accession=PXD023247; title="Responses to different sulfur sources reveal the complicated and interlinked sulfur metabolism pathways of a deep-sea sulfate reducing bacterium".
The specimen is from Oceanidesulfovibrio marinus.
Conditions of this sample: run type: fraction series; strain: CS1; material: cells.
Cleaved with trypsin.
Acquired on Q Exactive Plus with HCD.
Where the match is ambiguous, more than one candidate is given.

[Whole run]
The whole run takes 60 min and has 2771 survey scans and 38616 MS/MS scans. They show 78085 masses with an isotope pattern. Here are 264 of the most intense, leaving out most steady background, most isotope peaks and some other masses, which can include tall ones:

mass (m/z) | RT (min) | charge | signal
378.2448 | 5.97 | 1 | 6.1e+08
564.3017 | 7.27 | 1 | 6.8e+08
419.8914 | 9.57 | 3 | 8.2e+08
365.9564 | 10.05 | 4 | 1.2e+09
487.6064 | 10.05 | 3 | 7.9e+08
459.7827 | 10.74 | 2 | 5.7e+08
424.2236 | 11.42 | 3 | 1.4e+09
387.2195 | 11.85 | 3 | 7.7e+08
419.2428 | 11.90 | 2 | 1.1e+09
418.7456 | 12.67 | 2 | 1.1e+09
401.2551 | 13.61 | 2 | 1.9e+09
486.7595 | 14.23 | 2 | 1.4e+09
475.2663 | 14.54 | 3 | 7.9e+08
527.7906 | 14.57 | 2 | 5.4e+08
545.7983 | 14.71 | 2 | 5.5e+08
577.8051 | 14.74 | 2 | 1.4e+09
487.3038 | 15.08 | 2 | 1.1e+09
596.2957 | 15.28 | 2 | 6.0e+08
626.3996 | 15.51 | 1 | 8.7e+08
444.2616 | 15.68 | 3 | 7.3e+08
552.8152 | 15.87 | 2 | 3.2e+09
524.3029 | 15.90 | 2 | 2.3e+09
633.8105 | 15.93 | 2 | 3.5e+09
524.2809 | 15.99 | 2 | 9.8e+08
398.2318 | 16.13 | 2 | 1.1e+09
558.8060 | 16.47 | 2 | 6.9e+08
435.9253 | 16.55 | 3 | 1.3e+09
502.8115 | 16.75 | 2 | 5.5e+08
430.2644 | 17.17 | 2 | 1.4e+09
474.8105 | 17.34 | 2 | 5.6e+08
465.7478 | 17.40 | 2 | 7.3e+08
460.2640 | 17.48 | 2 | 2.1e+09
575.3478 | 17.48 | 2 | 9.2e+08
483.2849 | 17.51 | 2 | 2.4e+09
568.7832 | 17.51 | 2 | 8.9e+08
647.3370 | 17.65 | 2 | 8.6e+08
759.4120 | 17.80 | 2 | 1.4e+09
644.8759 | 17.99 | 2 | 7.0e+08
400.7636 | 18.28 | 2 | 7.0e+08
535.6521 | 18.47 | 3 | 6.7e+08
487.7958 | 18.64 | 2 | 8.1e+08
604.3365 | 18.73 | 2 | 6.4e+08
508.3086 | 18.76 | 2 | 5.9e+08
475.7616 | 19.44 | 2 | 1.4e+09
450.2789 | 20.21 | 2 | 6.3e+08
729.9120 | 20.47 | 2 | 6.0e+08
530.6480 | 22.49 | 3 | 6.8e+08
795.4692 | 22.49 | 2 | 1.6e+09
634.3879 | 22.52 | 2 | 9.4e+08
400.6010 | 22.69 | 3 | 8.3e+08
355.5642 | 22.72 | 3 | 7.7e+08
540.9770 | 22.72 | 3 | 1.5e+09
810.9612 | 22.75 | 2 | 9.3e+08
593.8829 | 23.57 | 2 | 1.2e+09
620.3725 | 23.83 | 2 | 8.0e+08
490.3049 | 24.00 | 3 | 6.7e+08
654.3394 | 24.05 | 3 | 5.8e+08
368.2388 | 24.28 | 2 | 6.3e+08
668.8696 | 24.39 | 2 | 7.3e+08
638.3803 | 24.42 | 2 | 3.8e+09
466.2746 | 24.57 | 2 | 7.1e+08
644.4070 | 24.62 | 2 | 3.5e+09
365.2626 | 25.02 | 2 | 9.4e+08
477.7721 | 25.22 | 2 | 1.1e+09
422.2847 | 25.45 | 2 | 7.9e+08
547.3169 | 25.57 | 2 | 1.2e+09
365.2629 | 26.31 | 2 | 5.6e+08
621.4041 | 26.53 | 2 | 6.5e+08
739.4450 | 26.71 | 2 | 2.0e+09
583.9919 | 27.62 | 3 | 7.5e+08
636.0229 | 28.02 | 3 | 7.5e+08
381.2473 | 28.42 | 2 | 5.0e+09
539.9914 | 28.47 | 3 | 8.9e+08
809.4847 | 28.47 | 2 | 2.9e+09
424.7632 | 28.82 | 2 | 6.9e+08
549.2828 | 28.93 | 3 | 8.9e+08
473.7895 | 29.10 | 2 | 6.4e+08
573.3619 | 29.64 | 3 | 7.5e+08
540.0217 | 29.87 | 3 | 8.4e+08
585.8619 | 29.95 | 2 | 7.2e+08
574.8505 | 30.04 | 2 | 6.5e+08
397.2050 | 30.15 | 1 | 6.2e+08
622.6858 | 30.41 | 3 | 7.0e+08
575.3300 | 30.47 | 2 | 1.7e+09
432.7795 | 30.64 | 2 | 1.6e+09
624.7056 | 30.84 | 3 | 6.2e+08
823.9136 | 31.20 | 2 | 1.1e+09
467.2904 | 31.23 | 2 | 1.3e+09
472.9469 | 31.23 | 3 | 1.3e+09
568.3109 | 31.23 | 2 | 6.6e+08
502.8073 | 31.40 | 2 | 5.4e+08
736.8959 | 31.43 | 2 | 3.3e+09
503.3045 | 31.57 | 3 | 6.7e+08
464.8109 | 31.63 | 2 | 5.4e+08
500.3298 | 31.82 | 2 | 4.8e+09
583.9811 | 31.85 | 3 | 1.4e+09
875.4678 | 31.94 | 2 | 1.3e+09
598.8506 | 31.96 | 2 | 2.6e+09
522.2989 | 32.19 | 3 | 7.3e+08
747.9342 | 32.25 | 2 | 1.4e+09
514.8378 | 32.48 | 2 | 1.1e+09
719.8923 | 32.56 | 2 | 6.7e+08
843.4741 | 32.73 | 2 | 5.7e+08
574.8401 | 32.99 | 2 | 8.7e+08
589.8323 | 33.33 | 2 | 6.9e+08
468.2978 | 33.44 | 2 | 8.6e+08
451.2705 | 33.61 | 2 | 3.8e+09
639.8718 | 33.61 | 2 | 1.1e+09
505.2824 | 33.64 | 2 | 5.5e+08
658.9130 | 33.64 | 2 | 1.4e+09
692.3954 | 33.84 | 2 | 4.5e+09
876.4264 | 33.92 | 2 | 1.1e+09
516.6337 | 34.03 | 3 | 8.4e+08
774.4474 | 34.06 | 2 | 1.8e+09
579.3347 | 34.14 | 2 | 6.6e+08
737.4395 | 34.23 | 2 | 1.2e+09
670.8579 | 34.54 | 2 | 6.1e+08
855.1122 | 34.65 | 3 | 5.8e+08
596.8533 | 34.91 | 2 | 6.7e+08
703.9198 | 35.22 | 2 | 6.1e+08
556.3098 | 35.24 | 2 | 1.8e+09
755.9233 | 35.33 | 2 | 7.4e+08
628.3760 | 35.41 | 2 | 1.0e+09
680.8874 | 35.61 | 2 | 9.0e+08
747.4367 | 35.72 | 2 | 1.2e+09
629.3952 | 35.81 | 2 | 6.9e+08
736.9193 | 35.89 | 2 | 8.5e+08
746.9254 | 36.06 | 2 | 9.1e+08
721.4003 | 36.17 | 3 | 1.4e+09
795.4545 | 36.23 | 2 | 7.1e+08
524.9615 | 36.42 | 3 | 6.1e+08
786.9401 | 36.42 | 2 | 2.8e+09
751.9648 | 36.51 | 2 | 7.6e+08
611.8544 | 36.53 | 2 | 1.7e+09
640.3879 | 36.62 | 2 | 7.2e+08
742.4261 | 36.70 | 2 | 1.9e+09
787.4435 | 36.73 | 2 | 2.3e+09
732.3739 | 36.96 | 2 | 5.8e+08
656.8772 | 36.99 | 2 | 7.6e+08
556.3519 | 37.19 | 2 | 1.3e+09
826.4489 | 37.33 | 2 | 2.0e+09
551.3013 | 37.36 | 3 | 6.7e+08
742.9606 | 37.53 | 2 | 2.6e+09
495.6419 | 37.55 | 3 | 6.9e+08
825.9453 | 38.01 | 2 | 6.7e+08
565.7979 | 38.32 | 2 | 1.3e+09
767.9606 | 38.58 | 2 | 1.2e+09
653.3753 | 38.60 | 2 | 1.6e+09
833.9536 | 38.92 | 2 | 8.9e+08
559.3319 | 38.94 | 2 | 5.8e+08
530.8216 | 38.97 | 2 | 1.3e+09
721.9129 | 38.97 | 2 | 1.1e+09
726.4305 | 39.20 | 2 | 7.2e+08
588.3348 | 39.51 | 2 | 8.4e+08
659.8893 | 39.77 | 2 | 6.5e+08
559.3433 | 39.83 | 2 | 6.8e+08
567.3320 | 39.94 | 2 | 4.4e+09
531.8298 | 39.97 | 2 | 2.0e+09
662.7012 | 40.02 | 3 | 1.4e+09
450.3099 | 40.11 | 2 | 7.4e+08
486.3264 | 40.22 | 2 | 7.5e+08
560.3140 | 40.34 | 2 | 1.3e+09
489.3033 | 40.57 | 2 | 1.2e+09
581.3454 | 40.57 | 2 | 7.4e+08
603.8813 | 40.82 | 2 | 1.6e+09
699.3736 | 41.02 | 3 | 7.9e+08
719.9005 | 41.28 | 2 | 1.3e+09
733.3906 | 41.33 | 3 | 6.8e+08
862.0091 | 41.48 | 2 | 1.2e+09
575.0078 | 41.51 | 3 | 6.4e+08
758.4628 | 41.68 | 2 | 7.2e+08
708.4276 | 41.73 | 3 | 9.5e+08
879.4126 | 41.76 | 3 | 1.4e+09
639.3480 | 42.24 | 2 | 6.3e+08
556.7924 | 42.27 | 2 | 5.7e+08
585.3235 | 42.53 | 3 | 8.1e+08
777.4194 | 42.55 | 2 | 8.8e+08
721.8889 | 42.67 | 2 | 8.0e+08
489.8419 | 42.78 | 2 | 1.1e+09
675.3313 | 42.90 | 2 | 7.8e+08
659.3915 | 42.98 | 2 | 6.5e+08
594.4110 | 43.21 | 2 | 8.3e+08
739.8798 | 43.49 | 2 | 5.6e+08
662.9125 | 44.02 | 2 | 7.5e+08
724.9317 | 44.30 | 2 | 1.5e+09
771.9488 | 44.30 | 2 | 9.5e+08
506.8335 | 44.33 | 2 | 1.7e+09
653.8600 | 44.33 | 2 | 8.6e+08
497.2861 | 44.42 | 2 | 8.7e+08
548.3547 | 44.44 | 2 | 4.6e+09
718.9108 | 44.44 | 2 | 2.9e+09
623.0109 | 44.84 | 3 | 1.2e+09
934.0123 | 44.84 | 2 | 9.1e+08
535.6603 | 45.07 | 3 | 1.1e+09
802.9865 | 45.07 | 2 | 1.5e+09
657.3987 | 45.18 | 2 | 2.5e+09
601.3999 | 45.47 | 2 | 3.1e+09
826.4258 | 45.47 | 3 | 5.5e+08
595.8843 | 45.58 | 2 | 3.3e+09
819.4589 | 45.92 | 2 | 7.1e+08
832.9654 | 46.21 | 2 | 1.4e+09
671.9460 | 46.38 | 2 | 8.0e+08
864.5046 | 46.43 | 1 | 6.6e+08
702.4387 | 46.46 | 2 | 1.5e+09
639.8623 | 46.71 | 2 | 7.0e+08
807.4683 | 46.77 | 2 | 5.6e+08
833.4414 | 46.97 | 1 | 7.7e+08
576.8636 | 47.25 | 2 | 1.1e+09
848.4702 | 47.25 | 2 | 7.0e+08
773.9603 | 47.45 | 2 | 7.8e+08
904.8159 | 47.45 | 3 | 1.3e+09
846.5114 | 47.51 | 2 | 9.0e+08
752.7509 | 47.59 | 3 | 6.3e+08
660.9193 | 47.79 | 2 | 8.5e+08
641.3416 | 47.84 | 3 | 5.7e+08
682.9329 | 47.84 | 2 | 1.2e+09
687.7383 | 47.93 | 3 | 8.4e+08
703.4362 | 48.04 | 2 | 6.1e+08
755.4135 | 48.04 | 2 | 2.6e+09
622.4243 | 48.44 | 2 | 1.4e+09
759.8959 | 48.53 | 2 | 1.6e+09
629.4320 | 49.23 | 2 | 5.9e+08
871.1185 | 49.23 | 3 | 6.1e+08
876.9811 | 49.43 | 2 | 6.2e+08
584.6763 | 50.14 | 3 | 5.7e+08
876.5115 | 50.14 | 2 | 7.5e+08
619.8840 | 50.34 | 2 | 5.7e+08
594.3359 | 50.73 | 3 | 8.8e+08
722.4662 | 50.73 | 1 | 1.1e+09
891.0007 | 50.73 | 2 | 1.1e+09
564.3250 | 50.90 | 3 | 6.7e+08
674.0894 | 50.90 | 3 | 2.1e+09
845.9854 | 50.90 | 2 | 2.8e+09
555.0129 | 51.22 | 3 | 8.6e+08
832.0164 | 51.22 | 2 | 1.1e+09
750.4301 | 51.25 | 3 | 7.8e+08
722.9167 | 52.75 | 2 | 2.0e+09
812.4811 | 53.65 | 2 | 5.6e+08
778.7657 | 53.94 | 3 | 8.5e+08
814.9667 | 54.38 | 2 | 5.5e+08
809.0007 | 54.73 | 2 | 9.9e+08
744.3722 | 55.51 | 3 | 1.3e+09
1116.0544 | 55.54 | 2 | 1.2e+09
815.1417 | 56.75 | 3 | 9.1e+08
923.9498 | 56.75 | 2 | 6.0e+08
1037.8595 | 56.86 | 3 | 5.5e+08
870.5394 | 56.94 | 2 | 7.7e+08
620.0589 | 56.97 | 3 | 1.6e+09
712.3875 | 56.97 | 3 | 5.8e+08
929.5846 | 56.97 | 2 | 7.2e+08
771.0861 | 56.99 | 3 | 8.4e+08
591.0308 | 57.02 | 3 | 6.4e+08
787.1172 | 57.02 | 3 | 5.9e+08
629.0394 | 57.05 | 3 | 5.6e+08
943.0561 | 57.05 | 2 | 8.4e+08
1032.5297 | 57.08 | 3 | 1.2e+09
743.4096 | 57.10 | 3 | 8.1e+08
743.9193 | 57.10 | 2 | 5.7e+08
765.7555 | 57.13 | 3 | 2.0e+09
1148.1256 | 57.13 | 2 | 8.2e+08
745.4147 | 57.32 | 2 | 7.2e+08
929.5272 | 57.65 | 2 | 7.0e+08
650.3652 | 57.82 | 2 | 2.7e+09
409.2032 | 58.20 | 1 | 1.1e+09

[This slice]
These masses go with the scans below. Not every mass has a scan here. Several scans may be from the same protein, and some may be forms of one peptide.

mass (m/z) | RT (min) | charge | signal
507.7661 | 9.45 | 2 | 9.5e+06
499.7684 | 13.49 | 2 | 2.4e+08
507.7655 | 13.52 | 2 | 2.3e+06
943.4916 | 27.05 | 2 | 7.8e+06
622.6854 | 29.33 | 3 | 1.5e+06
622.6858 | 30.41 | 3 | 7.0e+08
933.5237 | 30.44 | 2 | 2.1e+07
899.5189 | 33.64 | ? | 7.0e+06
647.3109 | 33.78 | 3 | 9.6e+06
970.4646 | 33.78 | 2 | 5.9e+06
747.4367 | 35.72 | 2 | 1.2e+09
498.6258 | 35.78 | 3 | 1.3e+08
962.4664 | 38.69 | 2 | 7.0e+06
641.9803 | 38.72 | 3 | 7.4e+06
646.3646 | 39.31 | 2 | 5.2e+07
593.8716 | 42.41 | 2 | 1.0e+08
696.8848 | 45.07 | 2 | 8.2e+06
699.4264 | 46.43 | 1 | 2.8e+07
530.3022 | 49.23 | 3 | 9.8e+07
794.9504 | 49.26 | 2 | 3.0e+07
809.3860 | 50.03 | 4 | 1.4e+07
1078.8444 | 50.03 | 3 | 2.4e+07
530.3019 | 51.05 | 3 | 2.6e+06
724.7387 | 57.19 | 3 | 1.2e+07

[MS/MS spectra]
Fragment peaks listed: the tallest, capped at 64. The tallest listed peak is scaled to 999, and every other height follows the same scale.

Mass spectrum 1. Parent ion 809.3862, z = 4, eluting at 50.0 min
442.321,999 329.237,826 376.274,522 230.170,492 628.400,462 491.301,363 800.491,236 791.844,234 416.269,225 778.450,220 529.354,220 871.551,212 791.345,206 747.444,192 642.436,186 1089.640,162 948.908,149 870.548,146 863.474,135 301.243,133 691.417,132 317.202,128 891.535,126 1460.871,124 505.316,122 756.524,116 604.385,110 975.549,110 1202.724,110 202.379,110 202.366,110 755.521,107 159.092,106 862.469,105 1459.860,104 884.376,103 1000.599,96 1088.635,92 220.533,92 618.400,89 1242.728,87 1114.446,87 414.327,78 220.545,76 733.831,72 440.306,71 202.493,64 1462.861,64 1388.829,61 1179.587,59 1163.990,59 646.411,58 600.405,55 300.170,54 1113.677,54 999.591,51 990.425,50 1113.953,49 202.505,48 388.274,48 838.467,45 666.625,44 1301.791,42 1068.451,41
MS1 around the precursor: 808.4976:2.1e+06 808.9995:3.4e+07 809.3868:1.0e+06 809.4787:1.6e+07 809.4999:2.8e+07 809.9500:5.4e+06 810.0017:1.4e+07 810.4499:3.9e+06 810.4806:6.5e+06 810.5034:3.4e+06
Potential peptides: {"[+229.1629]-DIGYNHSDMGFDWETC[+57.0215]SVISSIDK[+229.1629]": "very likely, 90%"}
From: S-adenosylmethionine synthase (metK, A0A6P1ZJX8)
Labelled peaks: 159.092 (immonium W); 230.170 (tag ion); 317.202 (a1); 376.274 (y1); 491.301 (y2); 604.385 (y3); 691.417 (y4); 733.831 (b11(2+)); 778.450 (y5); 791.345 (b12(2+)); 791.844 (b12(2+)+i); 884.376 (b13(2+)); 891.535 (y6); 948.908 (b14(2+)); 990.425 (b15-H2O(2+)); 1113.953 (b17-H2O(2+)); 1114.446 (b17-NH3(2+)); 1163.990 (b18-NH3(2+))

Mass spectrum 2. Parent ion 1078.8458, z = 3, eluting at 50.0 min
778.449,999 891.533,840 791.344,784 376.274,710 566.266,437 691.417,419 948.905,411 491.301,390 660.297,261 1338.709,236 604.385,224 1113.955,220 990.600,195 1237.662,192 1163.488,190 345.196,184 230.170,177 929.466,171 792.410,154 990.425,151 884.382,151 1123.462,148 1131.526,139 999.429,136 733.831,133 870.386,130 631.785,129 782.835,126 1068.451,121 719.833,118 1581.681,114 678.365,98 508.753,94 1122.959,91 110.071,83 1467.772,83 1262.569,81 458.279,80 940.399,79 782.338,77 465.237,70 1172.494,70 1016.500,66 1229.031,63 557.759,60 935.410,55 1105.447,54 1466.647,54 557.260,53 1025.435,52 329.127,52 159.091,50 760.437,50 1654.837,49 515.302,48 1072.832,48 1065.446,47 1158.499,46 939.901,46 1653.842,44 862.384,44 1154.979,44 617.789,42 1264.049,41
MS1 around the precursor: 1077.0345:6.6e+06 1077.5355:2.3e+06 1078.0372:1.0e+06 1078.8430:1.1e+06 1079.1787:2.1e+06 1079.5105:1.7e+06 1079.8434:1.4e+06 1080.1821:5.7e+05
Same neutral mass as scan 1, at another charge and at about the same time. Shared peaks include that scan's b13(2+), b14(2+), y1, y2, y3, y4, y5 and y6.
Potential peptides: {"[+229.1629]-DIGYNHSDMGFDWETC[+57.0215]SVISSIDK[+229.1629]": "near certain, 99%"}
From: S-adenosylmethionine synthase (metK, A0A6P1ZJX8)
Labelled peaks: 110.071 (immonium H); 159.091 (immonium W); 230.170 (tag ion); 345.196 (b1); 376.274 (y1); 458.279 (b2); 465.237 (b6(2+)); 491.301 (y2); 508.753 (b7(2+)); 515.302 (b3); 557.260 (b8-H2O(2+)); 557.759 (b8-H2O(2+)+i); 566.266 (b8(2+)); 604.385 (y3); 631.785 (b9(2+)); 660.297 (b10(2+)); 678.365 (b4); 691.417 (y4); 733.831 (b11(2+)); 760.437 (y5-H2O); 778.449 (y5); 782.338 (b12-H2O(2+)); 782.835 (b12-NH3(2+)); 791.344 (b12(2+)); 792.410 (b5); 884.382 (b13(2+)); 891.533 (y6); 929.466 (b6); 939.901 (b14-H2O(2+)); 940.399 (b14-NH3(2+)); 948.905 (b14(2+)); 990.425 (b15-H2O(2+)); 990.600 (y7); 999.429 (b15(2+)); 1016.500 (b7); 1072.832 (parent-H2O(3+)); 1113.955 (b17-H2O(2+)); 1122.959 (b17(2+)); 1123.462 (b17(2+)+i); 1131.526 (b8); 1163.488 (b18-H2O(2+)); 1172.494 (b18(2+)); 1229.031 (b19(2+)); 1237.662 (y9); 1262.569 (b9); 1264.049 (b20-NH3(2+)); 1338.709 (y10); 1466.647 (b11); 1581.681 (b12); 1653.842 (y12); 1654.837 (y12+i)

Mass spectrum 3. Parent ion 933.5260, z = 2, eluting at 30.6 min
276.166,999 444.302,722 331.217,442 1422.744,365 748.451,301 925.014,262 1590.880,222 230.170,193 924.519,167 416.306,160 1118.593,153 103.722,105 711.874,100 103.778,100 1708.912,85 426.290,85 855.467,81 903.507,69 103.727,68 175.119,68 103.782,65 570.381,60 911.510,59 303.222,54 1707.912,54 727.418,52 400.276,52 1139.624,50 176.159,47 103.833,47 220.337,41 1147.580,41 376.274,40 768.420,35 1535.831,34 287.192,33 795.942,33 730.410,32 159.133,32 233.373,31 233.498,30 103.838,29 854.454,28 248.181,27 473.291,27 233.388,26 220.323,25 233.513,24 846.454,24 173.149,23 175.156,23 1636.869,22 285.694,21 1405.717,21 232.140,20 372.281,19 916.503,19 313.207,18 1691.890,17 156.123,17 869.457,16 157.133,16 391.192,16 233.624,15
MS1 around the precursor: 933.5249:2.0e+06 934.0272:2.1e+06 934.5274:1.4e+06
Potential peptides: {"[+229.1629]-TIPGEYLDK[+229.1629]DTR": "near certain, 99%"}
From: S-adenosylmethionine synthase (metK, A0A6P1ZJX8)
Labelled peaks: 175.119 (y1); 230.170 (tag ion); 276.166 (y2); 303.222 (a1); 331.217 (b1); 391.192 (y3); 416.306 (a2); 426.290 (b2-H2O); 444.302 (b2); 473.291 (internal DK[+229.1629]); 711.874 (y10(2+)); 727.418 (b5); 748.451 (y4); 768.420 (y11(2+)); 795.942 (b10(2+)); 924.519 (parent-H2O(2+)); 925.014 (parent-NH3(2+)); 1118.593 (b8); 1139.624 (y7); 1405.717 (y10-NH3); 1422.744 (y10); 1535.831 (y11); 1590.880 (b10)

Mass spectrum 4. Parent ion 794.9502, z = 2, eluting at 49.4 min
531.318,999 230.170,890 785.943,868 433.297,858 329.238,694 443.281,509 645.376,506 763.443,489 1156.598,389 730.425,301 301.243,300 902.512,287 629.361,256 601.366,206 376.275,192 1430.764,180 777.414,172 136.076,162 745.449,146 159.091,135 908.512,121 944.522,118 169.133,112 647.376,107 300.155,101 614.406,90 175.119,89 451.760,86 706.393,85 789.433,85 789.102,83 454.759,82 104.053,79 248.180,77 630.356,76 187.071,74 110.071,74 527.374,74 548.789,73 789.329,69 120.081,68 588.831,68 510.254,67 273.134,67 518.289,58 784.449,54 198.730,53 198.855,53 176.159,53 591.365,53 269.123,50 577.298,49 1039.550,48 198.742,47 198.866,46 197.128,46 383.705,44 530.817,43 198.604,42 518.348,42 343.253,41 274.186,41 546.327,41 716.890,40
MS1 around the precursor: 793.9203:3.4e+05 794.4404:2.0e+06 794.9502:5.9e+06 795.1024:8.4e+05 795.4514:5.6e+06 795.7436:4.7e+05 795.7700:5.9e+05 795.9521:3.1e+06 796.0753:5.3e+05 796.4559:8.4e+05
Potential peptides: {"EGILDFLRPDGK[+229.1629]": "near certain, 99%"}
From: S-adenosylmethionine synthase (metK, A0A6P1ZJX8)
Labelled peaks: 120.081 (immonium F); 187.071 (b2); 230.170 (tag ion); 300.155 (b3); 376.275 (y1); 433.297 (y2); 510.254 (b5-H2O); 531.318 (y7(2+)); 588.831 (y8(2+)); 645.376 (y4); 730.425 (y11(2+)); 784.449 (y5-NH3); 785.943 (parent-H2O(2+)); 944.522 (b8); 1156.598 (b10)

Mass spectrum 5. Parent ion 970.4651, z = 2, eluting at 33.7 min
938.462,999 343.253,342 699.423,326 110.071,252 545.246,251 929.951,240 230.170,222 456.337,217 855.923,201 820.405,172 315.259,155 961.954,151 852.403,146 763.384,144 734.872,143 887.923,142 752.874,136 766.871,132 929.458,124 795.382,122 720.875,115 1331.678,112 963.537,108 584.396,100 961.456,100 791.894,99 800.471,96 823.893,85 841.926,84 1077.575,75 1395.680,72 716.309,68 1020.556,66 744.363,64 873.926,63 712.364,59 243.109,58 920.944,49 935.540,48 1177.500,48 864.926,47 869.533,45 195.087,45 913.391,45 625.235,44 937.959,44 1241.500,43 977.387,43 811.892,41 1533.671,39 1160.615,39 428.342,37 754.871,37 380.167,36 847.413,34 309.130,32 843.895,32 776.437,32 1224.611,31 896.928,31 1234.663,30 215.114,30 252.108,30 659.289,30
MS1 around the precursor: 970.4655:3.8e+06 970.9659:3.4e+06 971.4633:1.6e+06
Potential peptides: {"[+229.1629]-IIQDTYGGM[+15.9949]GNHGGGAF": "near certain, 99%"}
From: S-adenosylmethionine synthase (metK, A0A6P1ZJX8)
Labelled peaks: 110.071 (immonium H); 195.087 (internal HG); 230.170 (tag ion); 243.109 (internal GGGA); 252.108 (internal NH); 309.130 (internal GNH); 315.259 (a1); 343.253 (b1); 428.342 (a2); 456.337 (b2); 545.246 (y6); 584.396 (b3); 659.289 (y7); 699.423 (b4); 716.309 (y8); 766.871 (b12(2+)); 795.382 (b13(2+)); 800.471 (b5); 823.893 (b14(2+)); 843.895 (b15-NH3(2+)); 852.403 (b15(2+)); 887.923 (b16(2+)); 913.391 (y11-CH4SO); 935.540 (a6); 938.462 (parent-CH4SO(2+)); 961.456 (parent-H2O(2+)); 961.954 (parent-NH3(2+)); 963.537 (b6); 977.387 (y11); 1020.556 (b7); 1077.575 (b8); 1160.615 (b9-CH4SO); 1177.500 (y13-CH4SO); 1224.611 (b9); 1241.500 (y13); 1331.678 (b11-CH4SO); 1395.680 (b11); 1533.671 (y16-CH4SO)

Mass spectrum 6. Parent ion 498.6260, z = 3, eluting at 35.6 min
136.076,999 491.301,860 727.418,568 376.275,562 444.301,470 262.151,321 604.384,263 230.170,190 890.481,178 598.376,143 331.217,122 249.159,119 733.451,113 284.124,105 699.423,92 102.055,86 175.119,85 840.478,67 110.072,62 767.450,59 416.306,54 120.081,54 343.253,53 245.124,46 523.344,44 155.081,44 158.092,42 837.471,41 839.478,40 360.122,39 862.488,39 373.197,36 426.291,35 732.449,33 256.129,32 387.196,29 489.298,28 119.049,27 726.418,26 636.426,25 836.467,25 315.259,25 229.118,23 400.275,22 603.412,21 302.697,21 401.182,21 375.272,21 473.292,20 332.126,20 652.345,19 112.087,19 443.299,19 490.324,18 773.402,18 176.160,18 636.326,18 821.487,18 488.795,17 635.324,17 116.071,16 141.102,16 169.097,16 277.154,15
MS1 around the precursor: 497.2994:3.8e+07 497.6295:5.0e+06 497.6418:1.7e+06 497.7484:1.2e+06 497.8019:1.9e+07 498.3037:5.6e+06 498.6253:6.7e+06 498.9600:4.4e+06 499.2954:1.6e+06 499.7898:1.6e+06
Against scan 3, the neutral mass is about 372.18 Da lighter. Shared peaks include that scan's b1, b2 and b5. Moved by the same mass: scan 3's y4 to 376.275 (y1 here), y7 to 767.450 (y4 here).
Potential peptides: {"[+229.1629]-TIPGEYLDK[+229.1629]": "near certain, 99%"}
From: S-adenosylmethionine synthase (metK, A0A6P1ZJX8)
Labelled peaks: 102.055 (immonium E); 136.076 (immonium Y); 155.081 (internal PG); 229.118 (internal LD); 230.170 (tag ion); 249.159 (internal YL-CO); 277.154 (internal YL); 284.124 (internal PGE); 302.697 (y3(2+)); 331.217 (b1); 376.275 (y1); 416.306 (a2); 426.291 (b2-H2O); 444.301 (b2); 473.292 (y2-H2O); 491.301 (y2); 523.344 (b3-H2O); 598.376 (b4); 604.384 (y3); 699.423 (a5); 727.418 (b5); 767.450 (y4); 862.488 (a6); 890.481 (b6)

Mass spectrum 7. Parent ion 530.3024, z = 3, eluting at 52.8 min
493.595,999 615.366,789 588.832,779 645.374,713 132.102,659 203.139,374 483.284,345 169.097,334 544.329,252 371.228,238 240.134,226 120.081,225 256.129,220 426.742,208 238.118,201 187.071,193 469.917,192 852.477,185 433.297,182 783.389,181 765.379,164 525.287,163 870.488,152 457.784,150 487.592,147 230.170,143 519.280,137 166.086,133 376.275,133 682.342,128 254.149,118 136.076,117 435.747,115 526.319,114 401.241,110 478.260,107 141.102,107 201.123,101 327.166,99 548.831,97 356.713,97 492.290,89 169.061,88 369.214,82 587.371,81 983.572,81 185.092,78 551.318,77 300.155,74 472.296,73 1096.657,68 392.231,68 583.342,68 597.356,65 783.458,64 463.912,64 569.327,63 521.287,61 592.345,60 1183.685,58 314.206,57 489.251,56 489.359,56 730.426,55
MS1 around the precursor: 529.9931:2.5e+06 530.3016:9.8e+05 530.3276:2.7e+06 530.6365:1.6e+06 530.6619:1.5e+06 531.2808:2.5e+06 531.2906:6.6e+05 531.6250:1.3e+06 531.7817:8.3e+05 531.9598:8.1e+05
The same neutral mass as scan 4, at another charge, but 3 min later. Recurring here: scan 4's b2, b3, y1, y2, y4, y8(2+) and y11(2+).
Potential peptides: {"EGILDFLRPDGK[+229.1629]": "near certain, 99%"}
From: S-adenosylmethionine synthase (metK, A0A6P1ZJX8)
Labelled peaks: 120.081 (immonium F); 169.061 (b2-H2O); 187.071 (b2); 230.170 (tag ion); 300.155 (b3); 376.275 (y1); 401.241 (y5(2+)); 433.297 (y2); 457.784 (y6(2+)); 521.287 (b9(2+)); 588.832 (y8(2+)); 645.374 (y4); 730.426 (y11(2+))

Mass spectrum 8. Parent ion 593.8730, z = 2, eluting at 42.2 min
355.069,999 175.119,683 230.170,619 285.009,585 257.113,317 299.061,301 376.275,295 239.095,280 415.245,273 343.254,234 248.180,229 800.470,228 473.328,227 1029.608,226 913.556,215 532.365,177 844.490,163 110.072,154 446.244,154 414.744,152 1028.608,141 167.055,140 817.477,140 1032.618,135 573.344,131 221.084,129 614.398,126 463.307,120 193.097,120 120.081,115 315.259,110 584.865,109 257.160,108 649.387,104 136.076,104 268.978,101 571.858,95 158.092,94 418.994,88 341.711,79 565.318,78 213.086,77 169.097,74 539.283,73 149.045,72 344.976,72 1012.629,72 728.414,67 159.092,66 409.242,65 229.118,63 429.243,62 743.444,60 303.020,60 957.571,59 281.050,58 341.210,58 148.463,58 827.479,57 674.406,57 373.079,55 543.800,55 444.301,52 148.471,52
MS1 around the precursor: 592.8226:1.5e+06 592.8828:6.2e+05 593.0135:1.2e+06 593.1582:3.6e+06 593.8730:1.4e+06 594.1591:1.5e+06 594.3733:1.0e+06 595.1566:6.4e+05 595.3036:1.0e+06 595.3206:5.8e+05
Potential peptides: {"[+229.1629]-LTELGGLVR": "near certain, 99%"}
From: Na(+)/H(+) antiporter subunit D (DQK91_03440, A0A6P1ZK96)
Labelled peaks: 158.092 (y1-NH3); 175.119 (y1); 230.170 (tag ion); 257.160 (y2-NH3); 315.259 (a1); 343.254 (b1); 444.301 (b2); 573.344 (b3); 584.865 (parent-H2O(2+)); 614.398 (y6); 743.444 (b5); 800.470 (b6); 844.490 (y8); 913.556 (b7); 1012.629 (b8)

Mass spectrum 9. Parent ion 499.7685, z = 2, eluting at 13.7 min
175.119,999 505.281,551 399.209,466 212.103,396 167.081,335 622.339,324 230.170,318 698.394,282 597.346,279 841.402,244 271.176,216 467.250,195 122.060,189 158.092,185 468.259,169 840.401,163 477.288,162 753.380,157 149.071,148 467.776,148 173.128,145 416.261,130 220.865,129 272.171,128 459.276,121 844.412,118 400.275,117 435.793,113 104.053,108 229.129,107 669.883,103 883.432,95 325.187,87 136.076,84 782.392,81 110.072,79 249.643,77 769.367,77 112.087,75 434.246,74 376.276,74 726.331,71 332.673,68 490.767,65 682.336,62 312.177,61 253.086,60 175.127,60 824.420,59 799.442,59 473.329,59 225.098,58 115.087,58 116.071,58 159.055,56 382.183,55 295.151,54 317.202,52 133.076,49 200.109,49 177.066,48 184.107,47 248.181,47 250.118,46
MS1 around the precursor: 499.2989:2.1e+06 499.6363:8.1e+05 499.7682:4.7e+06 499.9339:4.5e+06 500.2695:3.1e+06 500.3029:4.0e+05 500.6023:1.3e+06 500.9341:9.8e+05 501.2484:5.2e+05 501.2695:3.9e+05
Potential peptides: {"[+229.1629]-SAAYMAR": "very likely, 95%"}
From: S-adenosylmethionine synthase (metK, A0A6P1ZJX8)
Labelled peaks: 104.053 (immonium M); 112.087 (immonium R-NH3); 136.076 (immonium Y); 158.092 (y1-NH3); 175.119 (y1); 229.129 (y2-NH3); 230.170 (tag ion); 317.202 (b1); 459.276 (b3); 490.767 (parent-H2O(2+)); 622.339 (b4); 682.336 (y6); 753.380 (b5); 824.420 (b6)

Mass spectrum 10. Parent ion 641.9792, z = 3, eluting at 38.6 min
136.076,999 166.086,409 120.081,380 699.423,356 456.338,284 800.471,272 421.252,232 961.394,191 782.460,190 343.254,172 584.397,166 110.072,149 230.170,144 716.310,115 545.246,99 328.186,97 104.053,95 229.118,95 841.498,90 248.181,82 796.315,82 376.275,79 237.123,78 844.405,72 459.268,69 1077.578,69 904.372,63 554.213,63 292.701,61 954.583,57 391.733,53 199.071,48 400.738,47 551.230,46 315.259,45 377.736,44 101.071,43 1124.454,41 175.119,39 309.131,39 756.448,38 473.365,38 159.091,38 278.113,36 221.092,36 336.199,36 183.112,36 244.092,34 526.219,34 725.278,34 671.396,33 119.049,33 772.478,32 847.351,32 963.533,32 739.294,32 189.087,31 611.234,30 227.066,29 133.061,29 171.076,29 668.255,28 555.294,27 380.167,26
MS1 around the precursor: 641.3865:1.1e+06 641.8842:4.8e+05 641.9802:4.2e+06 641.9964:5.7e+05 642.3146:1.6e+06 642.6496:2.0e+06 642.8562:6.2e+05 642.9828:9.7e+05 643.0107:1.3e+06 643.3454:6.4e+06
Relative to scan 5, this peptide measures about 16.00 Da lighter. Shared peaks include that scan's b2, b3, b4, b5, b6, b8, y6 and y8. Moved by the same mass, divided by the ion's charge: that scan's b15(2+) to 844.405, y11 to 961.394.
Potential peptides: {"[+229.1629]-IIQDTYGGMGNHGGGAF": "near certain, 99%"}
From: S-adenosylmethionine synthase (metK, A0A6P1ZJX8)
Labelled peaks: 101.071 (immonium Q); 104.053 (immonium M); 110.072 (immonium H); 120.081 (immonium F); 136.076 (immonium Y); 166.086 (y1); 221.092 (internal YG); 230.170 (tag ion); 237.123 (y2); 244.092 (internal QD); 278.113 (internal YGG); 309.131 (internal GNH); 315.259 (a1); 343.254 (b1); 456.338 (b2); 545.246 (y6); 554.213 (y12-NH3(2+)); 584.397 (b3); 699.423 (b4); 716.310 (y8); 772.478 (a5); 782.460 (b5-H2O); 800.471 (b5); 844.405 (b15(2+)); 847.351 (y9); 904.372 (y10); 961.394 (y11); 963.533 (b6); 1077.578 (b8); 1124.454 (y12)

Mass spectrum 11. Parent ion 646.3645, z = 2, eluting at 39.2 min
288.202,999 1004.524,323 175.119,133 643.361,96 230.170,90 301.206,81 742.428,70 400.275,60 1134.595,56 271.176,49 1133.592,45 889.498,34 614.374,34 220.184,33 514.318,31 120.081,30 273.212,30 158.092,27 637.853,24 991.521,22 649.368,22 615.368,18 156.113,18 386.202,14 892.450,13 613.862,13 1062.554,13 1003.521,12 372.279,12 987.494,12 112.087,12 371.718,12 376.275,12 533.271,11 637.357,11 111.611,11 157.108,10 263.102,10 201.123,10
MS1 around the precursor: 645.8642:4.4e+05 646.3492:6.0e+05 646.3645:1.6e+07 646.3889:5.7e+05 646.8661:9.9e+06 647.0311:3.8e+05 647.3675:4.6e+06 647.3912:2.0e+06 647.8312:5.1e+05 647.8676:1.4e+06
Potential peptides: {"[+229.1629]-AVNEVFDLR": "near certain, 99%"}
From: S-adenosylmethionine synthase (metK, A0A6P1ZJX8)
Labelled peaks: 112.087 (immonium R-NH3); 120.081 (immonium F); 157.108 (y1-H2O); 158.092 (y1-NH3); 175.119 (y1); 230.170 (tag ion); 263.102 (internal FD); 271.176 (y2-NH3); 273.212 (a1); 288.202 (y2); 301.206 (b1); 372.279 (a2); 386.202 (y3-NH3); 400.275 (b2); 514.318 (b3); 533.271 (y4-NH3); 615.368 (a4); 637.357 (parent-H2O(2+)); 637.853 (parent-NH3(2+)); 643.361 (b4); 649.368 (y5); 742.428 (b5); 889.498 (b6); 892.450 (y7); 987.494 (b7-NH3); 991.521 (y8); 1004.524 (b7)

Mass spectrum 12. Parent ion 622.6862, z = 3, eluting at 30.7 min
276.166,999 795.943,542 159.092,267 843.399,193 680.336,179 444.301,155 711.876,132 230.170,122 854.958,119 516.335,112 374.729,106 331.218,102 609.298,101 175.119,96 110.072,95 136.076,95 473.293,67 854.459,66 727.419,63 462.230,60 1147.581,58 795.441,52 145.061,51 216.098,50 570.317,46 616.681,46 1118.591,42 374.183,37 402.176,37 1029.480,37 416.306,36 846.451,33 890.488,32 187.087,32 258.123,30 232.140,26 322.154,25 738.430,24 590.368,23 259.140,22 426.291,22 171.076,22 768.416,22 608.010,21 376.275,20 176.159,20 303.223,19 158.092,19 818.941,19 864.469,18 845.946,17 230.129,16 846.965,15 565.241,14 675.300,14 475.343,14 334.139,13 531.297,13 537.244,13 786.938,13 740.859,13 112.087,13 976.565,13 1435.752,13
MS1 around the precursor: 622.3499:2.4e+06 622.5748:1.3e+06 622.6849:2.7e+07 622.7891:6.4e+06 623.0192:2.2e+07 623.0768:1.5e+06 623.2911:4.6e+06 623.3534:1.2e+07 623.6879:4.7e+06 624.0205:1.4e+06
The same neutral mass as scan 3, at another charge and at about the same time. Shared peaks include scan 3's b2, b5, b8, b10(2+), y1, y2, y10(2+) and y11(2+).
Potential peptides: {"[+229.1629]-TIPGEYLDK[+229.1629]DTR": "near certain, 99%"}
From: S-adenosylmethionine synthase (metK, A0A6P1ZJX8)
Labelled peaks: 112.087 (immonium R-NH3); 136.076 (immonium Y); 158.092 (y1-NH3); 175.119 (y1); 230.170 (tag ion); 259.140 (y2-NH3); 276.166 (y2); 303.223 (a1); 331.218 (b1); 374.729 (y4(2+)); 416.306 (a2); 426.291 (b2-H2O); 444.301 (b2); 473.293 (internal DK[+229.1629]); 570.317 (y7(2+)); 616.681 (parent-H2O(3+)); 675.300 (internal PGEYLD); 711.876 (y10(2+)); 727.419 (b5); 738.430 (b9(2+)); 768.416 (y11(2+)); 786.938 (b10-H2O(2+)); 795.943 (b10(2+)); 890.488 (b6); 976.565 (y6); 1118.591 (b8)

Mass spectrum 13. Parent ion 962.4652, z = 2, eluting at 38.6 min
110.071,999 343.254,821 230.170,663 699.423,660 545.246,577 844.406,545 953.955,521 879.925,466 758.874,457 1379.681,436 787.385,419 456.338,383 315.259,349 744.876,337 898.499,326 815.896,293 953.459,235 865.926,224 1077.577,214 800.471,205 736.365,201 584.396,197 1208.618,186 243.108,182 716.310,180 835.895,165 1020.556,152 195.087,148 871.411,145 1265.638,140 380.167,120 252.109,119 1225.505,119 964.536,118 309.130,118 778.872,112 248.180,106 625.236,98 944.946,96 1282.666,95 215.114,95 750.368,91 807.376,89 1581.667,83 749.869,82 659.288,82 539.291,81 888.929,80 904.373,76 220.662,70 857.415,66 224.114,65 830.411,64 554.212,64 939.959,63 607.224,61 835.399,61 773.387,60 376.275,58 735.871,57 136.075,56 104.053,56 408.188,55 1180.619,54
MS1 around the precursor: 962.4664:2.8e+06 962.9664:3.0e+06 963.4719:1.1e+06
The same neutral mass as scan 10, in a different charge state and at about the same time. Shared peaks include that scan's b3, b4, b5, b8, b15(2+), y6, y8 and y10.
Potential peptides: {"[+229.1629]-IIQDTYGGMGNHGGGAF": "near certain, 99%"}
From: S-adenosylmethionine synthase (metK, A0A6P1ZJX8)
Labelled peaks: 104.053 (immonium M); 110.071 (immonium H); 136.075 (immonium Y); 195.087 (internal HG); 224.114 (internal NH-CO); 230.170 (tag ion); 243.108 (internal GGGA); 252.109 (internal NH); 309.130 (internal GNH); 315.259 (a1); 343.254 (b1); 408.188 (y5); 456.338 (b2); 545.246 (y6); 584.396 (b3); 659.288 (y7); 699.423 (b4); 716.310 (y8); 749.869 (b12-H2O(2+)); 750.368 (b12-H2O(2+)+i); 758.874 (b12(2+)); 778.872 (b13-NH3(2+)); 787.385 (b13(2+)); 800.471 (b5); 807.376 (b14-NH3(2+)); 815.896 (b14(2+)); 835.399 (b15-H2O(2+)); 835.895 (b15-NH3(2+)); 844.406 (b15(2+)); 871.411 (b16-NH3(2+)); 879.925 (b16(2+)); 904.373 (y10); 953.459 (parent-H2O(2+)); 953.955 (parent-NH3(2+)); 1020.556 (b7); 1077.577 (b8); 1180.619 (a9); 1208.618 (b9); 1225.505 (y13); 1265.638 (b10); 1379.681 (b11); 1581.667 (y16)

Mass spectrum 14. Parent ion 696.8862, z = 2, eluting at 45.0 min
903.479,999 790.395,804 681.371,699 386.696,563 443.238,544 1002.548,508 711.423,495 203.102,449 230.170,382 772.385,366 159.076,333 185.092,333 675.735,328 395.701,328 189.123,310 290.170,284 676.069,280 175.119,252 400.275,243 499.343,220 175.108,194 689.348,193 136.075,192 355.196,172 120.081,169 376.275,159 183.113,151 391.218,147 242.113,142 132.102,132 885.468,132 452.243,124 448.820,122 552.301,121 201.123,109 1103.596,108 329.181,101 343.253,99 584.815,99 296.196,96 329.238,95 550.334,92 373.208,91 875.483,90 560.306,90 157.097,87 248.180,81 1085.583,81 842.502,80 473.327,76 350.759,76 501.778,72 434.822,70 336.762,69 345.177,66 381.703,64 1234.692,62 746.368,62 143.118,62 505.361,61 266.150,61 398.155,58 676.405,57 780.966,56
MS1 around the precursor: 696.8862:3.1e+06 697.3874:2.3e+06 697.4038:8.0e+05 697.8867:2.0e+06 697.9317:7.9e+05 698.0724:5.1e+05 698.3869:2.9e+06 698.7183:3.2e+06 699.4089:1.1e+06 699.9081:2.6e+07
Potential peptides: {"[+229.1629]-VAC[+57.0215]ETLVTTGL": "near certain, 99%"}
From: S-adenosylmethionine synthase (metK, A0A6P1ZJX8)
Labelled peaks: 132.102 (y1); 189.123 (y2); 230.170 (tag ion); 290.170 (y3); 329.238 (b1); 373.208 (y4-H2O); 391.218 (y4); 400.275 (b2); 560.306 (b3); 689.348 (b4); 772.385 (b5-H2O); 790.395 (b5); 875.483 (a6); 885.468 (b6-H2O); 903.479 (b6); 1002.548 (b7); 1085.583 (b8-H2O); 1103.596 (b8)

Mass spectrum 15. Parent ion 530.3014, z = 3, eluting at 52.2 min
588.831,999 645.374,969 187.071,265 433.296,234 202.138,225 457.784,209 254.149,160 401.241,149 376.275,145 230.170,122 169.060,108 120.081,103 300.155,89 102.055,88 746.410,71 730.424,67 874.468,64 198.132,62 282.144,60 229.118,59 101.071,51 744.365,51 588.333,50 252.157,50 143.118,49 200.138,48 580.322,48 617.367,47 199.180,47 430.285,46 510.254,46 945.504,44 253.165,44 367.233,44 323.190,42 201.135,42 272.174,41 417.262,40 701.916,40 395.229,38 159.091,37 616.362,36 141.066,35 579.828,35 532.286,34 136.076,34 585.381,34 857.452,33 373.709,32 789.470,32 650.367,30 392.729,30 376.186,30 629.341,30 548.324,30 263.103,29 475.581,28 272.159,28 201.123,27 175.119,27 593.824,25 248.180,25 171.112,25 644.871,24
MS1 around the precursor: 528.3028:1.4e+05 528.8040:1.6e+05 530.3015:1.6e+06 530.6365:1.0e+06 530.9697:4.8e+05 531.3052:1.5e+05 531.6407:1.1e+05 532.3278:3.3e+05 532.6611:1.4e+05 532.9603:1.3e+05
Same precursor as scan 7. The peaks in common include that scan's b3, y1, y2, y4, y5(2+), y6(2+), y8(2+) and y11(2+).
Potential peptides: {"EGILDFLRPDGK[+229.1629]": "near certain, 99%"}
From: S-adenosylmethionine synthase (metK, A0A6P1ZJX8)
Labelled peaks: 102.055 (a1); 120.081 (immonium F); 143.118 (internal GI-CO); 169.060 (b2-H2O); 171.112 (internal GI); 187.071 (b2); 201.123 (internal LD-CO); 229.118 (internal LD); 230.170 (tag ion); 263.103 (internal DF); 272.159 (a3); 282.144 (b3-H2O); 300.155 (b3); 323.190 (y4(2+)); 376.186 (internal LDF); 376.275 (y1); 392.729 (y5-NH3(2+)); 395.229 (b4-H2O); 401.241 (y5(2+)); 417.262 (internal FLR); 433.296 (y2); 457.784 (y6(2+)); 510.254 (b5-H2O); 532.286 (internal DFLR); 548.324 (y3); 579.828 (y8-H2O(2+)); 580.322 (y8-NH3(2+)); 588.831 (y8(2+)); 645.374 (y4); 701.916 (y10(2+)); 730.424 (y11(2+))

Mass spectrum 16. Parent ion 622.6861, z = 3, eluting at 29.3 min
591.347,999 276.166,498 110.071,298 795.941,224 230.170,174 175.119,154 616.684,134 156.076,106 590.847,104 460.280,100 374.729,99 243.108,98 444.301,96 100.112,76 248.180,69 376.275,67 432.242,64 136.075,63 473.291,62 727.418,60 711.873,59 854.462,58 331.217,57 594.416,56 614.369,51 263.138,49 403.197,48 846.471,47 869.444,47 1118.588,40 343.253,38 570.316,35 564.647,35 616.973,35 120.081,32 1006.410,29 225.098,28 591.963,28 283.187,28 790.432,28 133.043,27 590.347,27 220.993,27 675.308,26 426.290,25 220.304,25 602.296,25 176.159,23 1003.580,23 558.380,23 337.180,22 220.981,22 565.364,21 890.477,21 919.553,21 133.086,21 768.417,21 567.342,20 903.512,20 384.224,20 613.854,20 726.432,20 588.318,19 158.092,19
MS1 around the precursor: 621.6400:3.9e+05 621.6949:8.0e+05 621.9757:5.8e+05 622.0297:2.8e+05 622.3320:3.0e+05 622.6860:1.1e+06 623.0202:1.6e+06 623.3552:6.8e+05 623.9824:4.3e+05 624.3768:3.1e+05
The same precursor as scan 12. Recurring here: that scan's b8, b10(2+), y1, y2, y4(2+), y7(2+), y10(2+) and y11(2+).
Potential peptides: {"[+229.1629]-TIPGEYLDK[+229.1629]DTR": "near certain, 99%"}
From: S-adenosylmethionine synthase (metK, A0A6P1ZJX8)
Labelled peaks: 136.075 (immonium Y); 158.092 (y1-NH3); 175.119 (y1); 230.170 (tag ion); 276.166 (y2); 331.217 (b1); 374.729 (y4(2+)); 426.290 (b2-H2O); 432.242 (y5(2+)); 444.301 (b2); 570.316 (y7(2+)); 588.318 (internal DK[+229.1629]D); 616.684 (parent-H2O(3+)); 711.873 (y10(2+)); 727.418 (b5); 768.417 (y11(2+)); 795.941 (b10(2+)); 846.471 (b11(2+)); 890.477 (b6); 1118.588 (b8)

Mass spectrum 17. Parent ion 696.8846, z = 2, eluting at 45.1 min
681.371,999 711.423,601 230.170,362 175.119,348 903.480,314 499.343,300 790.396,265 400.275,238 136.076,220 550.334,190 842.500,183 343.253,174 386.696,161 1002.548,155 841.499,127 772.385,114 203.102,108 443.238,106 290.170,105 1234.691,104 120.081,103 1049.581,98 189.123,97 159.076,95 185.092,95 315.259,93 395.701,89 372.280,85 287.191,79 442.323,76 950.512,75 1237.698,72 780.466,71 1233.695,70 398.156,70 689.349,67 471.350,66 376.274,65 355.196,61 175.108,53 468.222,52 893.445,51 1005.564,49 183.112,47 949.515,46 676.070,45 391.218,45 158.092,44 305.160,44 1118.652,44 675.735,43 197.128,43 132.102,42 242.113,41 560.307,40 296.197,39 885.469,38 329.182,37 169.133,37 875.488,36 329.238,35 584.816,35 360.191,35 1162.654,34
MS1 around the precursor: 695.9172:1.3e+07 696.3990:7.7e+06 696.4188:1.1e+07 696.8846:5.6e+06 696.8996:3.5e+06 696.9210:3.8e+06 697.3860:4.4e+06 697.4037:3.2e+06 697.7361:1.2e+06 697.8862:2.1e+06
Same precursor as scan 14 and at about the same time. Shared peaks include scan 14's b4, b5, b6, b7, y1, y2, y3 and y4.
Potential peptides: {"[+229.1629]-VAC[+57.0215]ETLVTTGL": "near certain, 99%"}
From: S-adenosylmethionine synthase (metK, A0A6P1ZJX8)
Labelled peaks: 132.102 (y1); 189.123 (y2); 230.170 (tag ion); 290.170 (y3); 329.238 (b1); 372.280 (a2); 391.218 (y4); 400.275 (b2); 560.307 (b3); 689.349 (b4); 772.385 (b5-H2O); 790.396 (b5); 875.488 (a6); 885.469 (b6-H2O); 903.480 (b6); 1002.548 (b7)

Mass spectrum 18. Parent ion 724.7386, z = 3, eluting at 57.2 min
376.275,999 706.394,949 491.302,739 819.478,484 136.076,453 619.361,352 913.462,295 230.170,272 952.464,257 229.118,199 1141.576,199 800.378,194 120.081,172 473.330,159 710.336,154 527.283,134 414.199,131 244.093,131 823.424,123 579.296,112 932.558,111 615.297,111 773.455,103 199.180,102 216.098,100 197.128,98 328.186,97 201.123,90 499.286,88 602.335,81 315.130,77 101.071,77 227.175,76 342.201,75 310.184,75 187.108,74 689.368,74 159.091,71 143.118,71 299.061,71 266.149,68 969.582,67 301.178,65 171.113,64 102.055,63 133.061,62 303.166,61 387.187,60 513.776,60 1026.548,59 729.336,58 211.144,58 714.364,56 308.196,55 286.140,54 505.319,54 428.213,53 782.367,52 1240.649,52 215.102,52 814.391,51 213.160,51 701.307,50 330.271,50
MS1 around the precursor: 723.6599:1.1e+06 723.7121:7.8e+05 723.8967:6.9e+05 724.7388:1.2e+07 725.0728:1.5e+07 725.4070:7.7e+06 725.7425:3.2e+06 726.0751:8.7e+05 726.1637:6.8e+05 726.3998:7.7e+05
Potential peptides: {"VADQISDAILDVILSQDK[+229.1629]": "near certain, 99%"}
From: S-adenosylmethionine synthase (metK, A0A6P1ZJX8)
Labelled peaks: 101.071 (immonium Q); 143.118 (a2); 171.113 (b2); 187.108 (internal DV-CO); 199.180 (internal IL-CO); 201.123 (internal IS); 213.160 (internal VI); 215.102 (internal DV); 216.098 (internal SQ); 227.175 (internal IL); 229.118 (internal LD); 230.170 (tag ion); 244.093 (internal DQ); 286.140 (b3); 301.178 (y3-H2O(2+)); 310.184 (y3(2+)); 315.130 (internal ADQ); 328.186 (internal LDV); 342.201 (internal ILD); 376.275 (y1); 387.187 (internal ISDA); 414.199 (b4); 428.213 (internal ADQI); 491.302 (y2); 499.286 (a5); 527.283 (b5); 602.335 (y3-NH3); 619.361 (y3); 689.368 (y4-NH3); 706.394 (y4); 729.336 (b7); 782.367 (b8-H2O); 800.378 (b8); 819.478 (y5); 913.462 (b9); 932.558 (y6); 1026.548 (b10); 1141.576 (b11); 1240.649 (b12)

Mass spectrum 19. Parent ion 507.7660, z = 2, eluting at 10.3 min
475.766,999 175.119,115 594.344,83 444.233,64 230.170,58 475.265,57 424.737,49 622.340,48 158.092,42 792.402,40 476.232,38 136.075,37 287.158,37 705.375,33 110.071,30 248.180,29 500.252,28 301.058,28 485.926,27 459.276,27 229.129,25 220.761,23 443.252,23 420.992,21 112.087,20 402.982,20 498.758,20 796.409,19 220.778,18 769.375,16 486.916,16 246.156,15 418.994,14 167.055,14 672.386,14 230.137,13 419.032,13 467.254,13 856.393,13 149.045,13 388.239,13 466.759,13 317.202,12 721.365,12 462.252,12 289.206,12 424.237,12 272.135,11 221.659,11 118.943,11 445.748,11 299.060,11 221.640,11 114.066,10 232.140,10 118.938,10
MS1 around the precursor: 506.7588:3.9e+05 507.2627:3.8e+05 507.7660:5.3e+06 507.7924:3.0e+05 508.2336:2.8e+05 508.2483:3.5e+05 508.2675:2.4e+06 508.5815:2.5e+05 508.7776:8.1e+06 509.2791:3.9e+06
Compared with scan 9, this peptide measures about 16.00 Da heavier. Recurring here: scan 9's b1, b3, b4 and y1. Moved by the same mass: that scan's b5 to 769.375.
Potential peptides: {"[+229.1629]-SAAYM[+15.9949]AR": "near certain, 99%"}
From: S-adenosylmethionine synthase (metK, A0A6P1ZJX8)
Labelled peaks: 112.087 (immonium R-NH3); 136.075 (immonium Y); 158.092 (y1-NH3); 175.119 (y1); 229.129 (y2-NH3); 230.170 (tag ion); 246.156 (y2); 289.206 (a1); 317.202 (b1); 388.239 (b2); 459.276 (b3); 475.766 (parent-CH4SO(2+)); 498.758 (parent-H2O(2+)); 594.344 (a4); 622.340 (b4); 705.375 (b5-CH4SO); 769.375 (b5)

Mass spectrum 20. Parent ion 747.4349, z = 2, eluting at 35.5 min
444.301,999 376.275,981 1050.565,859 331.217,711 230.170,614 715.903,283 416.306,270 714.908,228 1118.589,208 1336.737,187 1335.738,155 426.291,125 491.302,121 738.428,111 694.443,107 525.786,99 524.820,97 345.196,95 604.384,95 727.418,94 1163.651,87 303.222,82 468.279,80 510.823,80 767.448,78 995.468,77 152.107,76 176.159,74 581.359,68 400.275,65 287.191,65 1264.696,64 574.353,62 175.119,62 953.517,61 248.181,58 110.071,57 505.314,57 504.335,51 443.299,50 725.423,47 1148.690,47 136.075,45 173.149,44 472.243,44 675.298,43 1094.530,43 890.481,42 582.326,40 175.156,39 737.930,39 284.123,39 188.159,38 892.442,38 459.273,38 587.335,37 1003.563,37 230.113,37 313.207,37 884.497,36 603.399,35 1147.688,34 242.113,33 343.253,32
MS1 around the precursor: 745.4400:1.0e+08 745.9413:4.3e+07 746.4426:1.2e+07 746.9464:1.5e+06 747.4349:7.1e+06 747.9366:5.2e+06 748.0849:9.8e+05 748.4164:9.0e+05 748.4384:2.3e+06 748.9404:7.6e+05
The same neutral mass as scan 6, at another charge and at about the same time. The peaks in common include scan 6's b1, b2, b5, b6, y1, y2, y3 and y4.
Potential peptides: {"[+229.1629]-TIPGEYLDK[+229.1629]": "near certain, 99%"}
From: S-adenosylmethionine synthase (metK, A0A6P1ZJX8)
Labelled peaks: 136.075 (immonium Y); 230.170 (tag ion); 284.123 (internal PGE); 303.222 (a1); 331.217 (b1); 376.275 (y1); 416.306 (a2); 426.291 (b2-H2O); 444.301 (b2); 491.302 (y2); 525.786 (y7(2+)); 582.326 (y8(2+)); 604.384 (y3); 675.298 (internal PGEYLD); 727.418 (b5); 738.428 (parent-H2O(2+)); 767.448 (y4); 890.481 (b6); 953.517 (y6); 1003.563 (b7); 1050.565 (y7); 1118.589 (b8); 1163.651 (y8)

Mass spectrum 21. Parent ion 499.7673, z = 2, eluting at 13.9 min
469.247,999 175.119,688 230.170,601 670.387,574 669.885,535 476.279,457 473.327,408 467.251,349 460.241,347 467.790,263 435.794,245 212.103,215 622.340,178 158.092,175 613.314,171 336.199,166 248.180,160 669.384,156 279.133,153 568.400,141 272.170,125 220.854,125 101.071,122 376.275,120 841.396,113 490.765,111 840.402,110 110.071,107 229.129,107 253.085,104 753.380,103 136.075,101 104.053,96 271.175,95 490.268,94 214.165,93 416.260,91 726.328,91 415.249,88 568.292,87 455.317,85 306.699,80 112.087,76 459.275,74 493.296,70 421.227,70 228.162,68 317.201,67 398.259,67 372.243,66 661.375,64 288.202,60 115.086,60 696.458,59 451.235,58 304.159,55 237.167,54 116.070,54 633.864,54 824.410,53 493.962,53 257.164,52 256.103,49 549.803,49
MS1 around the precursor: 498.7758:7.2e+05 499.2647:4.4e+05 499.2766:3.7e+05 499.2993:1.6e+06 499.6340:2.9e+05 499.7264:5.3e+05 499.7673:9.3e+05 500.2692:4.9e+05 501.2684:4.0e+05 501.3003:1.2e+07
The same precursor as scan 9 and at about the same time. Shared peaks include scan 9's b1, b3, b4, b5, b6 and y1.
Potential peptides: {"[+229.1629]-SAAYMAR": "very likely, 95%"}
From: S-adenosylmethionine synthase (metK, A0A6P1ZJX8)
Labelled peaks: 104.053 (immonium M); 112.087 (immonium R-NH3); 136.075 (immonium Y); 158.092 (y1-NH3); 175.119 (y1); 229.129 (y2-NH3); 230.170 (tag ion); 317.201 (b1); 459.275 (b3); 490.765 (parent-H2O(2+)); 622.340 (b4); 753.380 (b5); 824.410 (b6)

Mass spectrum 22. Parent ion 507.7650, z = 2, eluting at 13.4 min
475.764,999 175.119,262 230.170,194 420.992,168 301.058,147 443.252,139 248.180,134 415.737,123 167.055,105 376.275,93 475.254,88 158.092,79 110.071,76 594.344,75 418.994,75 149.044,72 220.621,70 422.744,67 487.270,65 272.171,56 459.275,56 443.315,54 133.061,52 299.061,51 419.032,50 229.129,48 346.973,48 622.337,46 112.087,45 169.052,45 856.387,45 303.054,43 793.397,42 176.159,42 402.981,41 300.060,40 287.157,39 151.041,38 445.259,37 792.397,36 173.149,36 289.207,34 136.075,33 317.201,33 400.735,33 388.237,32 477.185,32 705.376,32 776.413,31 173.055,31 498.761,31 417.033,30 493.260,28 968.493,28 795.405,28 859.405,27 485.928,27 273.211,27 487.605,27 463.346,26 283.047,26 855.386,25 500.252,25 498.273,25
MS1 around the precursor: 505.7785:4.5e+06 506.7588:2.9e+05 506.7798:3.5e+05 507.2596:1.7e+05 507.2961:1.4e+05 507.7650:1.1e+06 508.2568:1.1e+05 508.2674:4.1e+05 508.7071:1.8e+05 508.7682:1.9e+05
The same precursor as scan 19, but 3 min later. The peaks in common include scan 19's b1, b2, b3, b4 and y1.
Potential peptides: {"[+229.1629]-SAAYM[+15.9949]AR": "very likely, 90%"}
From: S-adenosylmethionine synthase (metK, A0A6P1ZJX8)
Labelled peaks: 112.087 (immonium R-NH3); 136.075 (immonium Y); 158.092 (y1-NH3); 175.119 (y1); 229.129 (y2-NH3); 230.170 (tag ion); 289.207 (a1); 317.201 (b1); 388.237 (b2); 459.275 (b3); 475.764 (parent-CH4SO(2+)); 498.761 (parent-H2O(2+)); 594.344 (a4); 622.337 (b4); 705.376 (b5-CH4SO); 776.413 (b6-CH4SO)

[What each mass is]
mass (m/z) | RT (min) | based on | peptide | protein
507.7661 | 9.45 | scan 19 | [+229.1629]-SAAYM[+15.9949]AR | metK
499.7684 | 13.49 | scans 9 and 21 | [+229.1629]-SAAYMAR | metK
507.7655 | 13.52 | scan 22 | [+229.1629]-SAAYM[+15.9949]AR | metK
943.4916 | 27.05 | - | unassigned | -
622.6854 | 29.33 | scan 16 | [+229.1629]-TIPGEYLDK[+229.1629]DTR | metK
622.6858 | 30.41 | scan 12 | [+229.1629]-TIPGEYLDK[+229.1629]DTR | metK
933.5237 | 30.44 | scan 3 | [+229.1629]-TIPGEYLDK[+229.1629]DTR | metK
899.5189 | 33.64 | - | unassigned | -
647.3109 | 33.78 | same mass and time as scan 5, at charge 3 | [+229.1629]-IIQDTYGGM[+15.9949]GNHGGGAF | metK
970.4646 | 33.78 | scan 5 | [+229.1629]-IIQDTYGGM[+15.9949]GNHGGGAF | metK
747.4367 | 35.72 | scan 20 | [+229.1629]-TIPGEYLDK[+229.1629] | metK
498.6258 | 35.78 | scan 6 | [+229.1629]-TIPGEYLDK[+229.1629] | metK
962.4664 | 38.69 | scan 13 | [+229.1629]-IIQDTYGGMGNHGGGAF | metK
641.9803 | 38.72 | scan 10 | [+229.1629]-IIQDTYGGMGNHGGGAF | metK
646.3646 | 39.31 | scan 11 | [+229.1629]-AVNEVFDLR | metK
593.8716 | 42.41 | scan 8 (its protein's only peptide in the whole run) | [+229.1629]-LTELGGLVR | Na(+)/H(+) antiporter subunit D (A0A6P1ZK96) (rests on one peptide)
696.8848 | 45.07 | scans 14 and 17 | [+229.1629]-VAC[+57.0215]ETLVTTGL | metK
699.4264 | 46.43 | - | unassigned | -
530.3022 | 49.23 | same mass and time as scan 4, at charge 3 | EGILDFLRPDGK[+229.1629] | metK
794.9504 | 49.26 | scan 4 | EGILDFLRPDGK[+229.1629] | metK
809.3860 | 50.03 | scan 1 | [+229.1629]-DIGYNHSDMGFDWETC[+57.0215]SVISSIDK[+229.1629] | metK
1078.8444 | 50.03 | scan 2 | [+229.1629]-DIGYNHSDMGFDWETC[+57.0215]SVISSIDK[+229.1629] | metK
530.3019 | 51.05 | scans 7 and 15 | EGILDFLRPDGK[+229.1629] | metK
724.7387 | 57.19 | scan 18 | VADQISDAILDVILSQDK[+229.1629] | metK

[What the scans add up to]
- Scans 1, 2, 3, 4, 5, 6, 7, 9, 10, 11, 12, 13, 14, 15, 16, 17, 18, 19, 20, 21 and 22: 9 peptides of S-adenosylmethionine synthase (metK, A0A6P1ZJX8). These scans cover residues 23-40, 44-54, 79-102, 159-170, 215-226, 251-267, 278-284 and 333-341 of its 389 residues.